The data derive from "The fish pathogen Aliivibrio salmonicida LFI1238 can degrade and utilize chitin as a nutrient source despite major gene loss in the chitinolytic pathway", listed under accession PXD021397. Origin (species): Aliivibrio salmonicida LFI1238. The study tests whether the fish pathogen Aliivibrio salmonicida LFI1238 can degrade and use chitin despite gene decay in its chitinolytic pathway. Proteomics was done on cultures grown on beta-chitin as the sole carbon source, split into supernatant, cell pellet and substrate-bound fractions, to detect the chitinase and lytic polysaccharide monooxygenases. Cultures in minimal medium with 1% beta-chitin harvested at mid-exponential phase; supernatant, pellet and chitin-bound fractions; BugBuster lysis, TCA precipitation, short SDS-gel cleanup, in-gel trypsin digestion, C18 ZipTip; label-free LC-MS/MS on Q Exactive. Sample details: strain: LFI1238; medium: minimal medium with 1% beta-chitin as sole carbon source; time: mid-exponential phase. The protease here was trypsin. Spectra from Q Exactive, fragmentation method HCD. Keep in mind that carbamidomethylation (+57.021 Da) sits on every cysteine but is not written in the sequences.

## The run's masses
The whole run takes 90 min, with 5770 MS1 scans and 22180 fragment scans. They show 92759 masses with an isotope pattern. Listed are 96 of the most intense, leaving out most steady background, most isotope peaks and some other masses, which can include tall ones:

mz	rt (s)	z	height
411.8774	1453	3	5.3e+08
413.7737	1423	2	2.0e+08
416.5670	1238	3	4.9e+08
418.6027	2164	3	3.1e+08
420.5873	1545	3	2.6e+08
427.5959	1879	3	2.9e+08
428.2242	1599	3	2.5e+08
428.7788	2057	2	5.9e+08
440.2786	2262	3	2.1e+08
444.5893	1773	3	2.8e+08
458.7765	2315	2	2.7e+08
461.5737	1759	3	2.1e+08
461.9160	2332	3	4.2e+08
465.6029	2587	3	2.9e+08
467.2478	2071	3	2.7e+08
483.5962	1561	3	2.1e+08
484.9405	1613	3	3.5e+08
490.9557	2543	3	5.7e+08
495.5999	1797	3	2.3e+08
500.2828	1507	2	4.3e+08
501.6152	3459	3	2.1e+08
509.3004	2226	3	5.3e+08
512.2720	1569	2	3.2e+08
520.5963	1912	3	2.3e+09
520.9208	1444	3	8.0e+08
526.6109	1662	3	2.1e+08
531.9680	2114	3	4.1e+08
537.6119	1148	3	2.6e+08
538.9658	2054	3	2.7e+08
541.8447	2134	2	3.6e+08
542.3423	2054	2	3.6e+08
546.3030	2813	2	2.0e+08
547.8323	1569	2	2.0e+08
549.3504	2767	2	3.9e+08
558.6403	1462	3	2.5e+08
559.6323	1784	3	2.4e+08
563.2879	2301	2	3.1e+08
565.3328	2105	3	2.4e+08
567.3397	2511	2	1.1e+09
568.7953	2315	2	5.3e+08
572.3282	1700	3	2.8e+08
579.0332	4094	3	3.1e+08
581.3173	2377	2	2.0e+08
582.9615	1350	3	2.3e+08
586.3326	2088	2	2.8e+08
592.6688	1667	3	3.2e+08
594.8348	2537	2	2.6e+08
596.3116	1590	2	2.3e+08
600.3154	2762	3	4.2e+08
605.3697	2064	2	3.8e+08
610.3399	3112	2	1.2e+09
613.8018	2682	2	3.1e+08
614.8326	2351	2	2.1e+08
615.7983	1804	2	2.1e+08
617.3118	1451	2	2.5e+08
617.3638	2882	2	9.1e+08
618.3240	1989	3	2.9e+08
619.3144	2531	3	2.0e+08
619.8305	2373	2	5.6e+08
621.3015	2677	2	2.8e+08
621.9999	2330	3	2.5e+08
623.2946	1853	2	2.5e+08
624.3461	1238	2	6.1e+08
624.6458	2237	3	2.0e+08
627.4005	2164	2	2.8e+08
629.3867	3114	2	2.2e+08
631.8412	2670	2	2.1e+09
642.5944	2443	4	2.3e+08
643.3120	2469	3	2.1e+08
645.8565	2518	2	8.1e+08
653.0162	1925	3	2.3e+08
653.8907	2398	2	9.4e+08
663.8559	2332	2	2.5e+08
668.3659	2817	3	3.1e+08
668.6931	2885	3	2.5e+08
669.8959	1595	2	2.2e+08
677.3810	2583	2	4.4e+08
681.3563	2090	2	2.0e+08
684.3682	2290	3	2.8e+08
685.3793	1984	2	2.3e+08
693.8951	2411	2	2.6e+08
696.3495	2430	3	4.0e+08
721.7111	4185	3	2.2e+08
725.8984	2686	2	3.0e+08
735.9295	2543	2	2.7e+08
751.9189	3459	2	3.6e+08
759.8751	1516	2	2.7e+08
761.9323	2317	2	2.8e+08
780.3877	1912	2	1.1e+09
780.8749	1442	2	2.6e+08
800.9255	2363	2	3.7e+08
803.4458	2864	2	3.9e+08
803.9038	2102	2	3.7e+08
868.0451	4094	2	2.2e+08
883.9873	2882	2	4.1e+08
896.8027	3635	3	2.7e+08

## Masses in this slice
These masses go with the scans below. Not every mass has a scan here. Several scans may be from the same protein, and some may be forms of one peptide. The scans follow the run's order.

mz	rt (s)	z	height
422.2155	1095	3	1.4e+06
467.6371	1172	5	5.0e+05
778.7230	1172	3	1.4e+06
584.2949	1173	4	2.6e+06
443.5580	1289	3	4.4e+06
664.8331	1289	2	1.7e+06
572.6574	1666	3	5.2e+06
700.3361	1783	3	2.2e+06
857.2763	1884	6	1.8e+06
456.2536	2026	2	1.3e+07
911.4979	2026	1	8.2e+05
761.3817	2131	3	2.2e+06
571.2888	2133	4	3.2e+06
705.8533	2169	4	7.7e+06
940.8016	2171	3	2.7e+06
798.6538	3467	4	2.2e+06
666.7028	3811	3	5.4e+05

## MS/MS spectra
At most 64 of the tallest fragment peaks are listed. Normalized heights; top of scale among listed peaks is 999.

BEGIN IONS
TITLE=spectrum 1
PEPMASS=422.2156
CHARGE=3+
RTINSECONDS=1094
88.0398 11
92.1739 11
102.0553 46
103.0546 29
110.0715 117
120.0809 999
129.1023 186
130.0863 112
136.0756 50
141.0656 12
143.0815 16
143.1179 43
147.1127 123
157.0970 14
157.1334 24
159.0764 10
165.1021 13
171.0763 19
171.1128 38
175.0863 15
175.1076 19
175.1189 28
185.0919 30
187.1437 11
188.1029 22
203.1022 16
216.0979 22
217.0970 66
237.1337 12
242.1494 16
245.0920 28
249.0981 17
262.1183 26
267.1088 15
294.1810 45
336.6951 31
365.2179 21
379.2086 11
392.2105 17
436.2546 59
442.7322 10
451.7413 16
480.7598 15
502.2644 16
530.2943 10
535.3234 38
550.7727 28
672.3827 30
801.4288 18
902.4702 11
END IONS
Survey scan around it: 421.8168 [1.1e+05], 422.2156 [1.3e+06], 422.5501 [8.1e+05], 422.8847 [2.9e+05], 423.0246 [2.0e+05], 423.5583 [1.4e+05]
Interpretation: FNTTEHVAAFK (almost certain, 99%)
Source protein: UPF0319 protein VSAL_I2129 (VSAL_I2129, B6EI75)
Peak assignments:
y1 147.11
y2 294.18
y3 365.22
y4 436.25
y5 535.32
y6 672.38
y6++ 336.70
y7 801.43
y8 902.47
y8++ 451.74
y9++ 502.26
b2 262.12
y1-H2O 129.10
y1-NH3 130.09
y7-H2O++ 392.21
y8-H2O++ 442.73
y10-NH3++ 550.77
b2-NH3 245.09
int(AA) 143.08
int(VA-CO) 143.12
int(VA) 171.11
int(TT-CO) 175.11
int(TT-H2O) 185.09
int(NT-CO) 188.10
int(TT) 203.10
int(NT) 216.10
int(HV) 237.13
int(VAA) 242.15
int(EH-H2O) 249.10
int(EH) 267.11
int(HVAA) 379.21
E immonium 102.06
H immonium 110.07
F immonium 120.08

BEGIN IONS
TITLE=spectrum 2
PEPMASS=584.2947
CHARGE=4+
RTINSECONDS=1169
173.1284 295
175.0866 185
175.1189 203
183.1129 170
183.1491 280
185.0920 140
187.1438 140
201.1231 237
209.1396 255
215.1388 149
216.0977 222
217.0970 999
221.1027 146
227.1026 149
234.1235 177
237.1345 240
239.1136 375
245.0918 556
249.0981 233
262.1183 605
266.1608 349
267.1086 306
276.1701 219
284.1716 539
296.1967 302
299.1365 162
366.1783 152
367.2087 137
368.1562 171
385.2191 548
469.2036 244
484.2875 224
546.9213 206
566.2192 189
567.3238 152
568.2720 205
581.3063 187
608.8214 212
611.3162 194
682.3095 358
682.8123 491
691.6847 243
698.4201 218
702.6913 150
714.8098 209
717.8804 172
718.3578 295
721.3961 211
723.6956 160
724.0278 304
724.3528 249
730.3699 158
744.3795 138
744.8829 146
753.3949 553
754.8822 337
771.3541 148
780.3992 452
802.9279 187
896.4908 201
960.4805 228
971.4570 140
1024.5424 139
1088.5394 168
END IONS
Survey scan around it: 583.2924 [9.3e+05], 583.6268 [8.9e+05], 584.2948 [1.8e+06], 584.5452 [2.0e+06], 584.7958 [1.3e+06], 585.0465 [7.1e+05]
Interpretation: FNTTEHVAAFKQDM(ox)ITVTHK (almost certain, 99%)
Source protein: UPF0319 protein VSAL_I2129 (VSAL_I2129, B6EI75)
Peak assignments:
y2 284.17
y3 385.22
y4 484.29
y6 698.42
y8 960.48
y9 1088.54
y10++ 608.82
y12++ 717.88
y13++ 753.39
y14++ 802.93
y15+++ 581.31
y18+++ 691.68
b2 262.12
b9 971.46
y2-H2O 266.16
y3-H2O 367.21
y5-H2O 567.32
y9-CH4SO 1024.54
y13-CH4SO++ 721.40
y13-H2O++ 744.38
y13-NH3++ 744.88
b2-NH3 245.09
a2 234.12
int(EHV) 366.18
int(TEH) 368.16
int(TTEH) 469.20

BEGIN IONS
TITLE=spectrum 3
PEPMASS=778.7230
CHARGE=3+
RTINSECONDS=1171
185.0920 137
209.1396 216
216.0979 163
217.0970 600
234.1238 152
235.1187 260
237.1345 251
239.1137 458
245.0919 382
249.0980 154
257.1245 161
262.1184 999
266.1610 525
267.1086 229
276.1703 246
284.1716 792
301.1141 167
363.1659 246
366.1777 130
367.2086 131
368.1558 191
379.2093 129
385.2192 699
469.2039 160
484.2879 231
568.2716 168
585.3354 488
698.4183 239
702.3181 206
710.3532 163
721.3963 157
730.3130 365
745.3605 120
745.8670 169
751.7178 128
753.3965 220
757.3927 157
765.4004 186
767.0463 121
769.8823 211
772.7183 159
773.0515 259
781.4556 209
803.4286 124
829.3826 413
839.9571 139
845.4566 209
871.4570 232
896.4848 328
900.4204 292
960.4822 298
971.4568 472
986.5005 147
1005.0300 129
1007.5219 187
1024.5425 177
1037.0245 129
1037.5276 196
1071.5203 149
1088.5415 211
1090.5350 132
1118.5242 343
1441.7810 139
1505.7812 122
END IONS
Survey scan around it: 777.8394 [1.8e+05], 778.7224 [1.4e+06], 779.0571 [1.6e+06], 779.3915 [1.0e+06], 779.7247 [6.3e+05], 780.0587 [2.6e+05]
Same neutral mass as scan 2, in a different charge state and at about the same time. The peaks in common include that scan's b9, y2, y3, y4, y6, y8, y9 and y13++.
Interpretation: FNTTEHVAAFKQDM(ox)ITVTHK (almost certain, 99%)
Source protein: UPF0319 protein VSAL_I2129 (VSAL_I2129, B6EI75)
Peak assignments:
y2 284.17
y3 385.22
y4 484.29
y5 585.34
y6 698.42
y7 845.46
y8 960.48
y9 1088.54
y13 1505.78
y13++ 753.40
y15++ 871.46
y17++ 986.50
y18++ 1037.02
b2 262.12
b3 363.17
b6 730.31
b7 829.38
b8 900.42
b9 971.46
b10 1118.52
b13++ 745.36
y2-H2O 266.16
y3-H2O 367.21
y7-CH4SO 781.46
y8-CH4SO 896.48
y9-CH4SO 1024.54
y9-NH3 1071.52
y13-CH4SO 1441.78
y13-CH4SO++ 721.40
y18-CH4SO++ 1005.03
b2-NH3 245.09
a2 234.12
a6 702.32
a10 1090.54
precursor-CH4SO+++ 757.39
precursor-H2O+++ 772.72
precursor-NH3+++ 773.05
int(HV-CO) 209.14
int(NT) 216.10
int(HV) 237.13
int(TH) 239.11
int(EH-H2O) 249.10
int(EH) 267.11
int(FK) 276.17
int(EHV) 366.18
int(TEH) 368.16
int(HVAA) 379.21
int(TTEH) 469.20
b13++ iso1 745.87
y18++ iso1 1037.53

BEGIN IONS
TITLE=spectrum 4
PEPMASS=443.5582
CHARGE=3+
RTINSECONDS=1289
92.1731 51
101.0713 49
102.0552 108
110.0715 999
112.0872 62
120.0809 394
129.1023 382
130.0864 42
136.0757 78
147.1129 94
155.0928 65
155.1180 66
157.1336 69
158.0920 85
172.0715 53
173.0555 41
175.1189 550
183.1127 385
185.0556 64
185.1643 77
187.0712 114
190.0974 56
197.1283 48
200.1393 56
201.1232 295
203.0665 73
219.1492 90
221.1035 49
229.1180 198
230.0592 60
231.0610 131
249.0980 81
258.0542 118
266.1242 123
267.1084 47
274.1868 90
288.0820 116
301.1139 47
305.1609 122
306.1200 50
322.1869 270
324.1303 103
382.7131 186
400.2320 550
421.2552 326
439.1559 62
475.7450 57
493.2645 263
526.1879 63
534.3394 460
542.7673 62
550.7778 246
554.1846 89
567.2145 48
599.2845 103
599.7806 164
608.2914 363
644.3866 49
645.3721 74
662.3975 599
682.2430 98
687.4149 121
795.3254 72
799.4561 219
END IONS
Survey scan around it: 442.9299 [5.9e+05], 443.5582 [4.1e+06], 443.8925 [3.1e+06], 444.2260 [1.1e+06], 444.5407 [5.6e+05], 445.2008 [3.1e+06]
Interpretation: LDDGEHQIVFR (almost certain, 99%)
Source protein: UPF0319 protein VSAL_I2129 (VSAL_I2129, B6EI75)
Peak assignments:
y1 175.12
y2 322.19
y3 421.26
y4 534.34
y5 662.40
y6 799.46
y6++ 400.23
y8++ 493.26
y9++ 550.78
y10++ 608.29
b2 229.12
b7 795.33
y1-NH3 158.09
y2-NH3 305.16
y5-NH3 645.37
y10-H2O++ 599.28
y10-NH3++ 599.78
a2 201.12
int(DG) 173.06
int(GE) 187.07
int(DD-CO) 203.07
int(DD) 231.06
int(EH-H2O) 249.10
int(HQ) 266.12
int(EH) 267.11
int(DDG) 288.08
int(GEH-H2O) 306.12
int(GEH) 324.13
int(DGEH) 439.16
Q immonium 101.07
E immonium 102.06
H immonium 110.07
R-NH3 immonium 112.09
F immonium 120.08

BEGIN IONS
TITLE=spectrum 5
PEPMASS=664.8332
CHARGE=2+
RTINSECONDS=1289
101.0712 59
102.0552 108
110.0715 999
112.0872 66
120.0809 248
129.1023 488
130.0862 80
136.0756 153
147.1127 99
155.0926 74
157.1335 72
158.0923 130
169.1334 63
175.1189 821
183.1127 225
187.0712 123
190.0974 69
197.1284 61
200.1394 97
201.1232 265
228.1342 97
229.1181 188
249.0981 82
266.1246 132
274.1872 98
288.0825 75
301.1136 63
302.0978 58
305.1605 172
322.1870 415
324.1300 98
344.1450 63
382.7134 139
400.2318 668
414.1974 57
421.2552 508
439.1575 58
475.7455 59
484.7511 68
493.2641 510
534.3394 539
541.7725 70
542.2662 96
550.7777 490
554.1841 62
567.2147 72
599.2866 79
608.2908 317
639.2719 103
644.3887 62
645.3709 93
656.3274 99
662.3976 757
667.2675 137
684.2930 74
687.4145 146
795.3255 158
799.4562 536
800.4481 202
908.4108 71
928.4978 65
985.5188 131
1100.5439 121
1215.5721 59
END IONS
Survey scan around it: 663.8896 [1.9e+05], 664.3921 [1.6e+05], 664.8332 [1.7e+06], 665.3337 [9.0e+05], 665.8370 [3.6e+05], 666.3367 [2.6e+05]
Same neutral mass as scan 4, at another charge and at about the same time. Shared peaks include scan 4's y3, y4, y5, y6, y6++, y8++, y9++ and y10++.
Interpretation: LDDGEHQIVFR (almost certain, 99%)
Source protein: UPF0319 protein VSAL_I2129 (VSAL_I2129, B6EI75)
Peak assignments:
y1 175.12
y2 322.19
y3 421.26
y4 534.34
y5 662.40
y6 799.46
y6++ 400.23
y7 928.50
y8 985.52
y8++ 493.26
y9 1100.54
y9++ 550.78
y10 1215.57
y10++ 608.29
b2 229.12
b3 344.15
b6 667.27
b7 795.33
b8 908.41
y1-NH3 158.09
y2-NH3 305.16
y5-NH3 645.37
y8-NH3++ 484.75
y9-H2O++ 541.77
y9-NH3++ 542.27
y10-H2O++ 599.29
a2 201.12
a6 639.27
int(GE) 187.07
int(HQ) 266.12
int(DDG) 288.08
int(DGE) 302.10
int(GEH) 324.13
int(DGEH) 439.16
Q immonium 101.07
E immonium 102.06
H immonium 110.07
R-NH3 immonium 112.09
F immonium 120.08

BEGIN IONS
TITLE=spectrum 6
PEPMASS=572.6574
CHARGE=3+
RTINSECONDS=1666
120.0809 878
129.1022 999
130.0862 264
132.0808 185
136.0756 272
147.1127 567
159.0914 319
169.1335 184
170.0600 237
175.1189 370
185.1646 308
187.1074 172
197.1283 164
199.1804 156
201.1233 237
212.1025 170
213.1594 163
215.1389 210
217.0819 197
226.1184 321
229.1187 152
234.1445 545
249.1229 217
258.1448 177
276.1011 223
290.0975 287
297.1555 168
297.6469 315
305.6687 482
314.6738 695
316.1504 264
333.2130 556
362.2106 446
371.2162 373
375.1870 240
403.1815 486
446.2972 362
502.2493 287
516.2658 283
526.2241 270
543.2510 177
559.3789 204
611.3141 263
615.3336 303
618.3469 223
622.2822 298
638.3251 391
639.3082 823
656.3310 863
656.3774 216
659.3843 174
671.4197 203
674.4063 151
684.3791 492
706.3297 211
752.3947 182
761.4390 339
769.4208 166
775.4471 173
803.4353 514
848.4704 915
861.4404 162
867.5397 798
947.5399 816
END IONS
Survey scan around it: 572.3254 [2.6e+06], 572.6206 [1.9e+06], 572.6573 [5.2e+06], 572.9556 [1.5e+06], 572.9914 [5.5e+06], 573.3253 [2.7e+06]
Interpretation: QGKDNIIVSSDIIVSK (almost certain, 99%)
Source protein: UPF0319 protein VSAL_I2129 (VSAL_I2129, B6EI75)
Peak assignments:
y1 147.11
y2 234.14
y3 333.21
y4 446.30
y5 559.38
y6 674.41
y7 761.44
y8 848.47
y9 947.54
b5 543.25
b6 656.33
b7 769.42
y1-H2O 129.10
y1-NH3 130.09
y4-NH3++ 215.14
b3-NH3 297.16
b5-NH3 526.22
b6-H2O 638.33
b6-NH3 639.31
b7-NH3 752.39
int(SSD) 290.10
int(SDI) 316.15
int(SSDI) 403.18

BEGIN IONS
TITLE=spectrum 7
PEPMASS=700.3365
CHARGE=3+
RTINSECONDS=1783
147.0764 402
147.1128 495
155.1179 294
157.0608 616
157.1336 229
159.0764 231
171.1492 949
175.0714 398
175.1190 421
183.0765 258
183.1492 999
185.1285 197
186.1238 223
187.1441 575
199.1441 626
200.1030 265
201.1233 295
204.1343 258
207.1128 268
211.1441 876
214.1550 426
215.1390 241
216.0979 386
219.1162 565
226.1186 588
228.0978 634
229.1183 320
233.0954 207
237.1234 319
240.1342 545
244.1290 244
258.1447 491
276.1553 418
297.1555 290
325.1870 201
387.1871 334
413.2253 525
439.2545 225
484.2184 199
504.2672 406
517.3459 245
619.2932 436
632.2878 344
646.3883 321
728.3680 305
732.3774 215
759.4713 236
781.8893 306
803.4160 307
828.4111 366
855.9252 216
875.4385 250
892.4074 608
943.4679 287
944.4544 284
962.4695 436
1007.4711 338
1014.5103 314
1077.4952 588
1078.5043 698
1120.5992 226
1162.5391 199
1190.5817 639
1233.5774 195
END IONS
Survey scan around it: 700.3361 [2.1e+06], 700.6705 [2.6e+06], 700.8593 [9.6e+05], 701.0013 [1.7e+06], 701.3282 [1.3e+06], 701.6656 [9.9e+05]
Interpretation: SSAGSFGADKLAGM(ox)AIDVEEK (almost certain, 99%)
Source protein: Phosphorelay protein LuxU (luxU, B6EGI0)
Peak assignments:
y1 147.11
y2 276.16
y4 504.27
y5 619.29
y6 732.38
y7 803.42
y9 1007.47
y10 1078.50
y15++ 781.89
b2 175.07
y2-H2O 258.14
y3-H2O 387.19
y9-CH4SO 943.47
y10-CH4SO 1014.51
b2-H2O 157.06
b3-H2O 228.10
a2 147.08
int(SAG) 216.10

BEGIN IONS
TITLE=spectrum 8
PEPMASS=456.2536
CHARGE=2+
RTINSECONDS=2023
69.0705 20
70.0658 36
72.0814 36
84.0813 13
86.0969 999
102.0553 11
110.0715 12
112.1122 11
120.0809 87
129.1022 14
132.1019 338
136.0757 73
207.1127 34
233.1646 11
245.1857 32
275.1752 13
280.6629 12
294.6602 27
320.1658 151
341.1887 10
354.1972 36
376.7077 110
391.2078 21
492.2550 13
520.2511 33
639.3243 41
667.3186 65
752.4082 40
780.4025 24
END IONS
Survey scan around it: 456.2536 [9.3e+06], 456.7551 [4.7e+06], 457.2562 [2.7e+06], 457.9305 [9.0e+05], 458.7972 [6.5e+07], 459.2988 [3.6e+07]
Interpretation: AYREFLI (almost certain, 98%)
Source protein: Phosphorelay protein LuxU (luxU, B6EGI0)
Peak assignments:
y1 132.10
y2 245.19
b3 391.21
b4 520.25
b5 667.32
b6 780.40
a2 207.11
a4 492.26
a5 639.32
a6 752.41
L/I immonium 86.10
E immonium 102.06
F immonium 120.08
Y immonium 136.08

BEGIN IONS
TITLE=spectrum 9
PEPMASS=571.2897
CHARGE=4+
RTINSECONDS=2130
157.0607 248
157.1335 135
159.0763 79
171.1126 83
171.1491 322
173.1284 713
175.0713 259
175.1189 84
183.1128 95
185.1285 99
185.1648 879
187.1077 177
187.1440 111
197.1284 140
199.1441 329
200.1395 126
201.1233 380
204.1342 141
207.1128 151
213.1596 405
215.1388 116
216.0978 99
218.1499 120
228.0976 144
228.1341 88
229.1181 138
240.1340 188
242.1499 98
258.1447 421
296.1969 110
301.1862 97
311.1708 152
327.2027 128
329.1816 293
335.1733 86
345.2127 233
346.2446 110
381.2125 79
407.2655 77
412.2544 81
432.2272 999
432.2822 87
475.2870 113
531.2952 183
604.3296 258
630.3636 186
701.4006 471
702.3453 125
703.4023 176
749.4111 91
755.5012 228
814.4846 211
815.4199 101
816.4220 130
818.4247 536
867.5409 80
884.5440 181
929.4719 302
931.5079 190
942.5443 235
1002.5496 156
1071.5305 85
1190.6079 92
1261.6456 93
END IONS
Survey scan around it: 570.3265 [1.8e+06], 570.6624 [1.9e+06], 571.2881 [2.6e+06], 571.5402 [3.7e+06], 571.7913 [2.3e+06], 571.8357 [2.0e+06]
Against scan 7, the neutral mass is about 183.14 Da heavier. Recurring here: scan 7's b2. Moved by the same mass: that scan's y9 to 1190.61 (y11 here), y10 to 1261.65 (y12 here).
Interpretation: SSAGSFGADKLAGMAIDVEEKAK (almost certain, 99%)
Source protein: Phosphorelay protein LuxU (luxU, B6EGI0)
Peak assignments:
y2 218.15
y3 346.24
y4 475.29
y5 604.33
y6 703.40
y7 818.42
y8 931.51
y8+++ 311.17
y9 1002.55
y11 1190.61
y12 1261.65
b2 175.07
y2-H2O 200.14
y2-NH3 201.12
b2-H2O 157.06
b3-H2O 228.10
int(SAG) 216.10
int(LAG) 242.15
Another precursor seems to contribute: SLGAIAVVPMGK, 2+, precursor 571.83. Ions: y2 204.13, b3 258.14, b4 329.18, y3 335.17, y4 432.23, y5 531.30, y6 630.36, y7 701.40, y8 814.48, y10 942.54

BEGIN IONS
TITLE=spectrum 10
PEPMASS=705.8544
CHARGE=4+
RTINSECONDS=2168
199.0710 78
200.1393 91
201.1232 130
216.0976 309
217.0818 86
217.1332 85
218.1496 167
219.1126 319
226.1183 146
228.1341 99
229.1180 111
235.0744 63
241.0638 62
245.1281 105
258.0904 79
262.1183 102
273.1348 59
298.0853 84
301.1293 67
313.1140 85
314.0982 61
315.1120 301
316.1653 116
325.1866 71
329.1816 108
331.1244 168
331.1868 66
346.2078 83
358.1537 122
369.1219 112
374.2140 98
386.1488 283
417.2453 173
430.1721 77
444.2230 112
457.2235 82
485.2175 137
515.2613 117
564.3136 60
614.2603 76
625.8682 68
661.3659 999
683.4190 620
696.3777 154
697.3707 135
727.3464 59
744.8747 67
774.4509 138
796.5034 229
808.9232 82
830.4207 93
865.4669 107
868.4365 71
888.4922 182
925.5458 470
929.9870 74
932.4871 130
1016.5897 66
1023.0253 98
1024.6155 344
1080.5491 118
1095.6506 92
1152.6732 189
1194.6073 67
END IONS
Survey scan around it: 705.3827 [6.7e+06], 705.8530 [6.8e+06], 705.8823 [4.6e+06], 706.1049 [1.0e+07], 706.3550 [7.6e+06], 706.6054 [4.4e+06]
Interpretation: AFNTDLNWELKDQNDKNIPFAQAK (almost certain, 99%)
Source protein: UPF0319 protein VSAL_I2129 (VSAL_I2129, B6EI75)
Peak assignments:
y2 218.15
y3 346.21
y4 417.25
y5 564.31
y6 661.37
y6++ 331.19
y7 774.45
y8 888.49
y9 1016.59
y13++ 744.87
y14++ 808.92
y15++ 865.47
y16++ 929.99
y17++ 1023.03
b2 219.11
y2-H2O 200.14
y2-NH3 201.12
y3-NH3 329.18
int(NTD-H2O) 313.11
int(PFA) 316.17
int(NIP) 325.19
int(NTD) 331.12
int(NWE) 430.17
int(PFAQ) 444.22
int(PFAQA) 515.26
Another precursor seems to contribute: CPGAVELPLVAQR, 2+, precursor 705.38. Ions: b2 258.09, b3 315.11, y3 374.21, b4 386.15, b5 485.22, b6 614.26, y6 683.42, b7 727.35, y7 796.50, y8 925.55, y9 1024.62, y10 1095.65, y11 1152.67

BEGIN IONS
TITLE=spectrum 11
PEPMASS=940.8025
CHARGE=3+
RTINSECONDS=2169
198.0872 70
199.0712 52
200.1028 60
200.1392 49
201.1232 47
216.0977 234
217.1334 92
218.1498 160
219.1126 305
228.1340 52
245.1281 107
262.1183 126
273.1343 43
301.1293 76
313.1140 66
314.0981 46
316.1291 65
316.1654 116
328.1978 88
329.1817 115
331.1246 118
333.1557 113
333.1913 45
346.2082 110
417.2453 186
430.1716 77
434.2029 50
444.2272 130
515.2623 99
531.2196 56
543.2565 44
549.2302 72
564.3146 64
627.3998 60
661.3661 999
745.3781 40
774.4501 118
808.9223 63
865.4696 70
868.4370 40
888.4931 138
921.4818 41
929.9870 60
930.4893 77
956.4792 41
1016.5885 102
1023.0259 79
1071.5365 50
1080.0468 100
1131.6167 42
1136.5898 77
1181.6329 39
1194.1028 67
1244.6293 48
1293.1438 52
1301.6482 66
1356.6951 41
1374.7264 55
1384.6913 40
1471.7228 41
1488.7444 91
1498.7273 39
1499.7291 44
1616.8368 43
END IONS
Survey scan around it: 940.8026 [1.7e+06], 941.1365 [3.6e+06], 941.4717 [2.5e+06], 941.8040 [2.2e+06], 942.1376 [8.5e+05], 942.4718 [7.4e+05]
Same neutral mass as scan 10, in a different charge state and at about the same time. The peaks in common include scan 10's y6, y7, y8, y9, y14++, y15++, y16++ and y17++.
Interpretation: AFNTDLNWELKDQNDKNIPFAQAK (almost certain, 99%)
Source protein: UPF0319 protein VSAL_I2129 (VSAL_I2129, B6EI75)
Peak assignments:
y2 218.15
y3 346.21
y4 417.25
y5 564.31
y6 661.37
y7 774.45
y8 888.49
y9 1016.59
y10 1131.62
y13 1488.74
y14 1616.84
y14++ 808.92
y15++ 865.47
y16++ 929.99
y17++ 1023.03
y18++ 1080.05
y19++ 1136.59
y20++ 1194.10
y21++ 1244.63
y22++ 1301.65
b2 219.11
b3 333.16
b4 434.20
b5 549.23
y2-H2O 200.14
y2-NH3 201.12
y3-H2O 328.20
y3-NH3 329.18
y12-NH3 1356.70
y13-NH3 1471.72
y16-NH3++ 921.48
b3-NH3 316.13
b5-H2O 531.22
int(NT-H2O) 198.09
int(AQ) 200.10
int(NT) 216.10
int(PF-CO) 217.13
int(LN) 228.13
int(PF) 245.13
int(FN) 262.12
int(NW-CO) 273.13
int(NW) 301.13
int(NTD-H2O) 313.11
int(PFA) 316.17
int(NTD) 331.12
int(NWE) 430.17
int(PFAQ) 444.23
int(PFAQA) 515.26
int(LNWE) 543.26
y16++ iso1 930.49

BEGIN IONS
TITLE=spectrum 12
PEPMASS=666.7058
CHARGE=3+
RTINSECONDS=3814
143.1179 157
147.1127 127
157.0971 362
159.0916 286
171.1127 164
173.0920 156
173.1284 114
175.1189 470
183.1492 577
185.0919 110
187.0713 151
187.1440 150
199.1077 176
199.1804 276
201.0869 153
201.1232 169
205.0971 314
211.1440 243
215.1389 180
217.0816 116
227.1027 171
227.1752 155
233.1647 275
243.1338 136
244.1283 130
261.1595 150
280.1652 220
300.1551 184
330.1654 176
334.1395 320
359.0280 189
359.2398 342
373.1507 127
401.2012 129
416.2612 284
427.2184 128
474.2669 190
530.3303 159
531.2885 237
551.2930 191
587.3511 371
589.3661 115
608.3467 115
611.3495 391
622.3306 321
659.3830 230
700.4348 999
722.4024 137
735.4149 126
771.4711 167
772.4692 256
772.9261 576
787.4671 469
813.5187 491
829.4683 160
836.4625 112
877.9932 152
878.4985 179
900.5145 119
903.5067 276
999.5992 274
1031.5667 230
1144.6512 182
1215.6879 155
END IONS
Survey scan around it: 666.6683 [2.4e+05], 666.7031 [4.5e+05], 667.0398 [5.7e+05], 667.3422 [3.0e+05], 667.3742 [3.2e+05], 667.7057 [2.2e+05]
Interpretation: VGSPITDLALQMLKDIQR (almost certain, 99%)
Source protein: DNA-binding protein (VSAL_I0306, B6EPR1)
Peak assignments:
y1 175.12
y3 416.26
y4 531.29
y5 659.38
y6 772.47
y7 903.51
y8 1031.57
y9 1144.65
y10 1215.69
y10++ 608.35
y12++ 722.40
y13++ 772.93
y14++ 829.47
y15++ 877.99
b2 157.10
b3 244.13
int(DLA) 300.16
int(ITD) 330.17
int(TDLA) 401.20
int(PITD) 427.22
y15++ iso1 878.50
Another precursor seems to contribute: AFYDHWATGLTLAVNYR, 3+, precursor 666.67. Ions: y4 551.29, y5 622.33, y6 735.41, y7 836.46

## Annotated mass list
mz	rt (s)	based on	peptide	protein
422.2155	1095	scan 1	FNTTEHVAAFK	VSAL_I2129
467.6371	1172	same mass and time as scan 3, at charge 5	FNTTEHVAAFKQDM(ox)ITVTHK	VSAL_I2129
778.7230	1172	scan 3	FNTTEHVAAFKQDM(ox)ITVTHK	VSAL_I2129
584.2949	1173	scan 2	FNTTEHVAAFKQDM(ox)ITVTHK	VSAL_I2129
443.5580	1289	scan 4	LDDGEHQIVFR	VSAL_I2129
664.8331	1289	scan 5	LDDGEHQIVFR	VSAL_I2129
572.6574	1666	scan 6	QGKDNIIVSSDIIVSK	VSAL_I2129
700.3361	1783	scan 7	SSAGSFGADKLAGM(ox)AIDVEEK	luxU
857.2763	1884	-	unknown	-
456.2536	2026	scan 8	AYREFLI	luxU
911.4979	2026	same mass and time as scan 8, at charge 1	AYREFLI	luxU
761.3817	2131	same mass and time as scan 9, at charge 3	SSAGSFGADKLAGMAIDVEEKAK	luxU
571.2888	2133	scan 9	SSAGSFGADKLAGMAIDVEEKAK	luxU
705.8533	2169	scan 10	AFNTDLNWELKDQNDKNIPFAQAK	VSAL_I2129
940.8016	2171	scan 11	AFNTDLNWELKDQNDKNIPFAQAK	VSAL_I2129
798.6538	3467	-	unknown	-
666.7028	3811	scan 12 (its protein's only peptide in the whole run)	VGSPITDLALQMLKDIQR	DNA-binding protein (B6EPR1) (rests on one peptide)

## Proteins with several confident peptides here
- Scans 1, 2, 3, 4, 5, 6, 10 and 11: 5 peptides of UPF0319 protein VSAL_I2129 (VSAL_I2129, B6EI75). These scans cover residues 56-66, 73-88, 111-134 and 153-172 of its 208 residues.
- Scans 7, 8 and 9: 3 peptides of Phosphorelay protein LuxU (luxU, B6EGI0). These scans cover residues 58-80 and 104-110 of its 110 residues.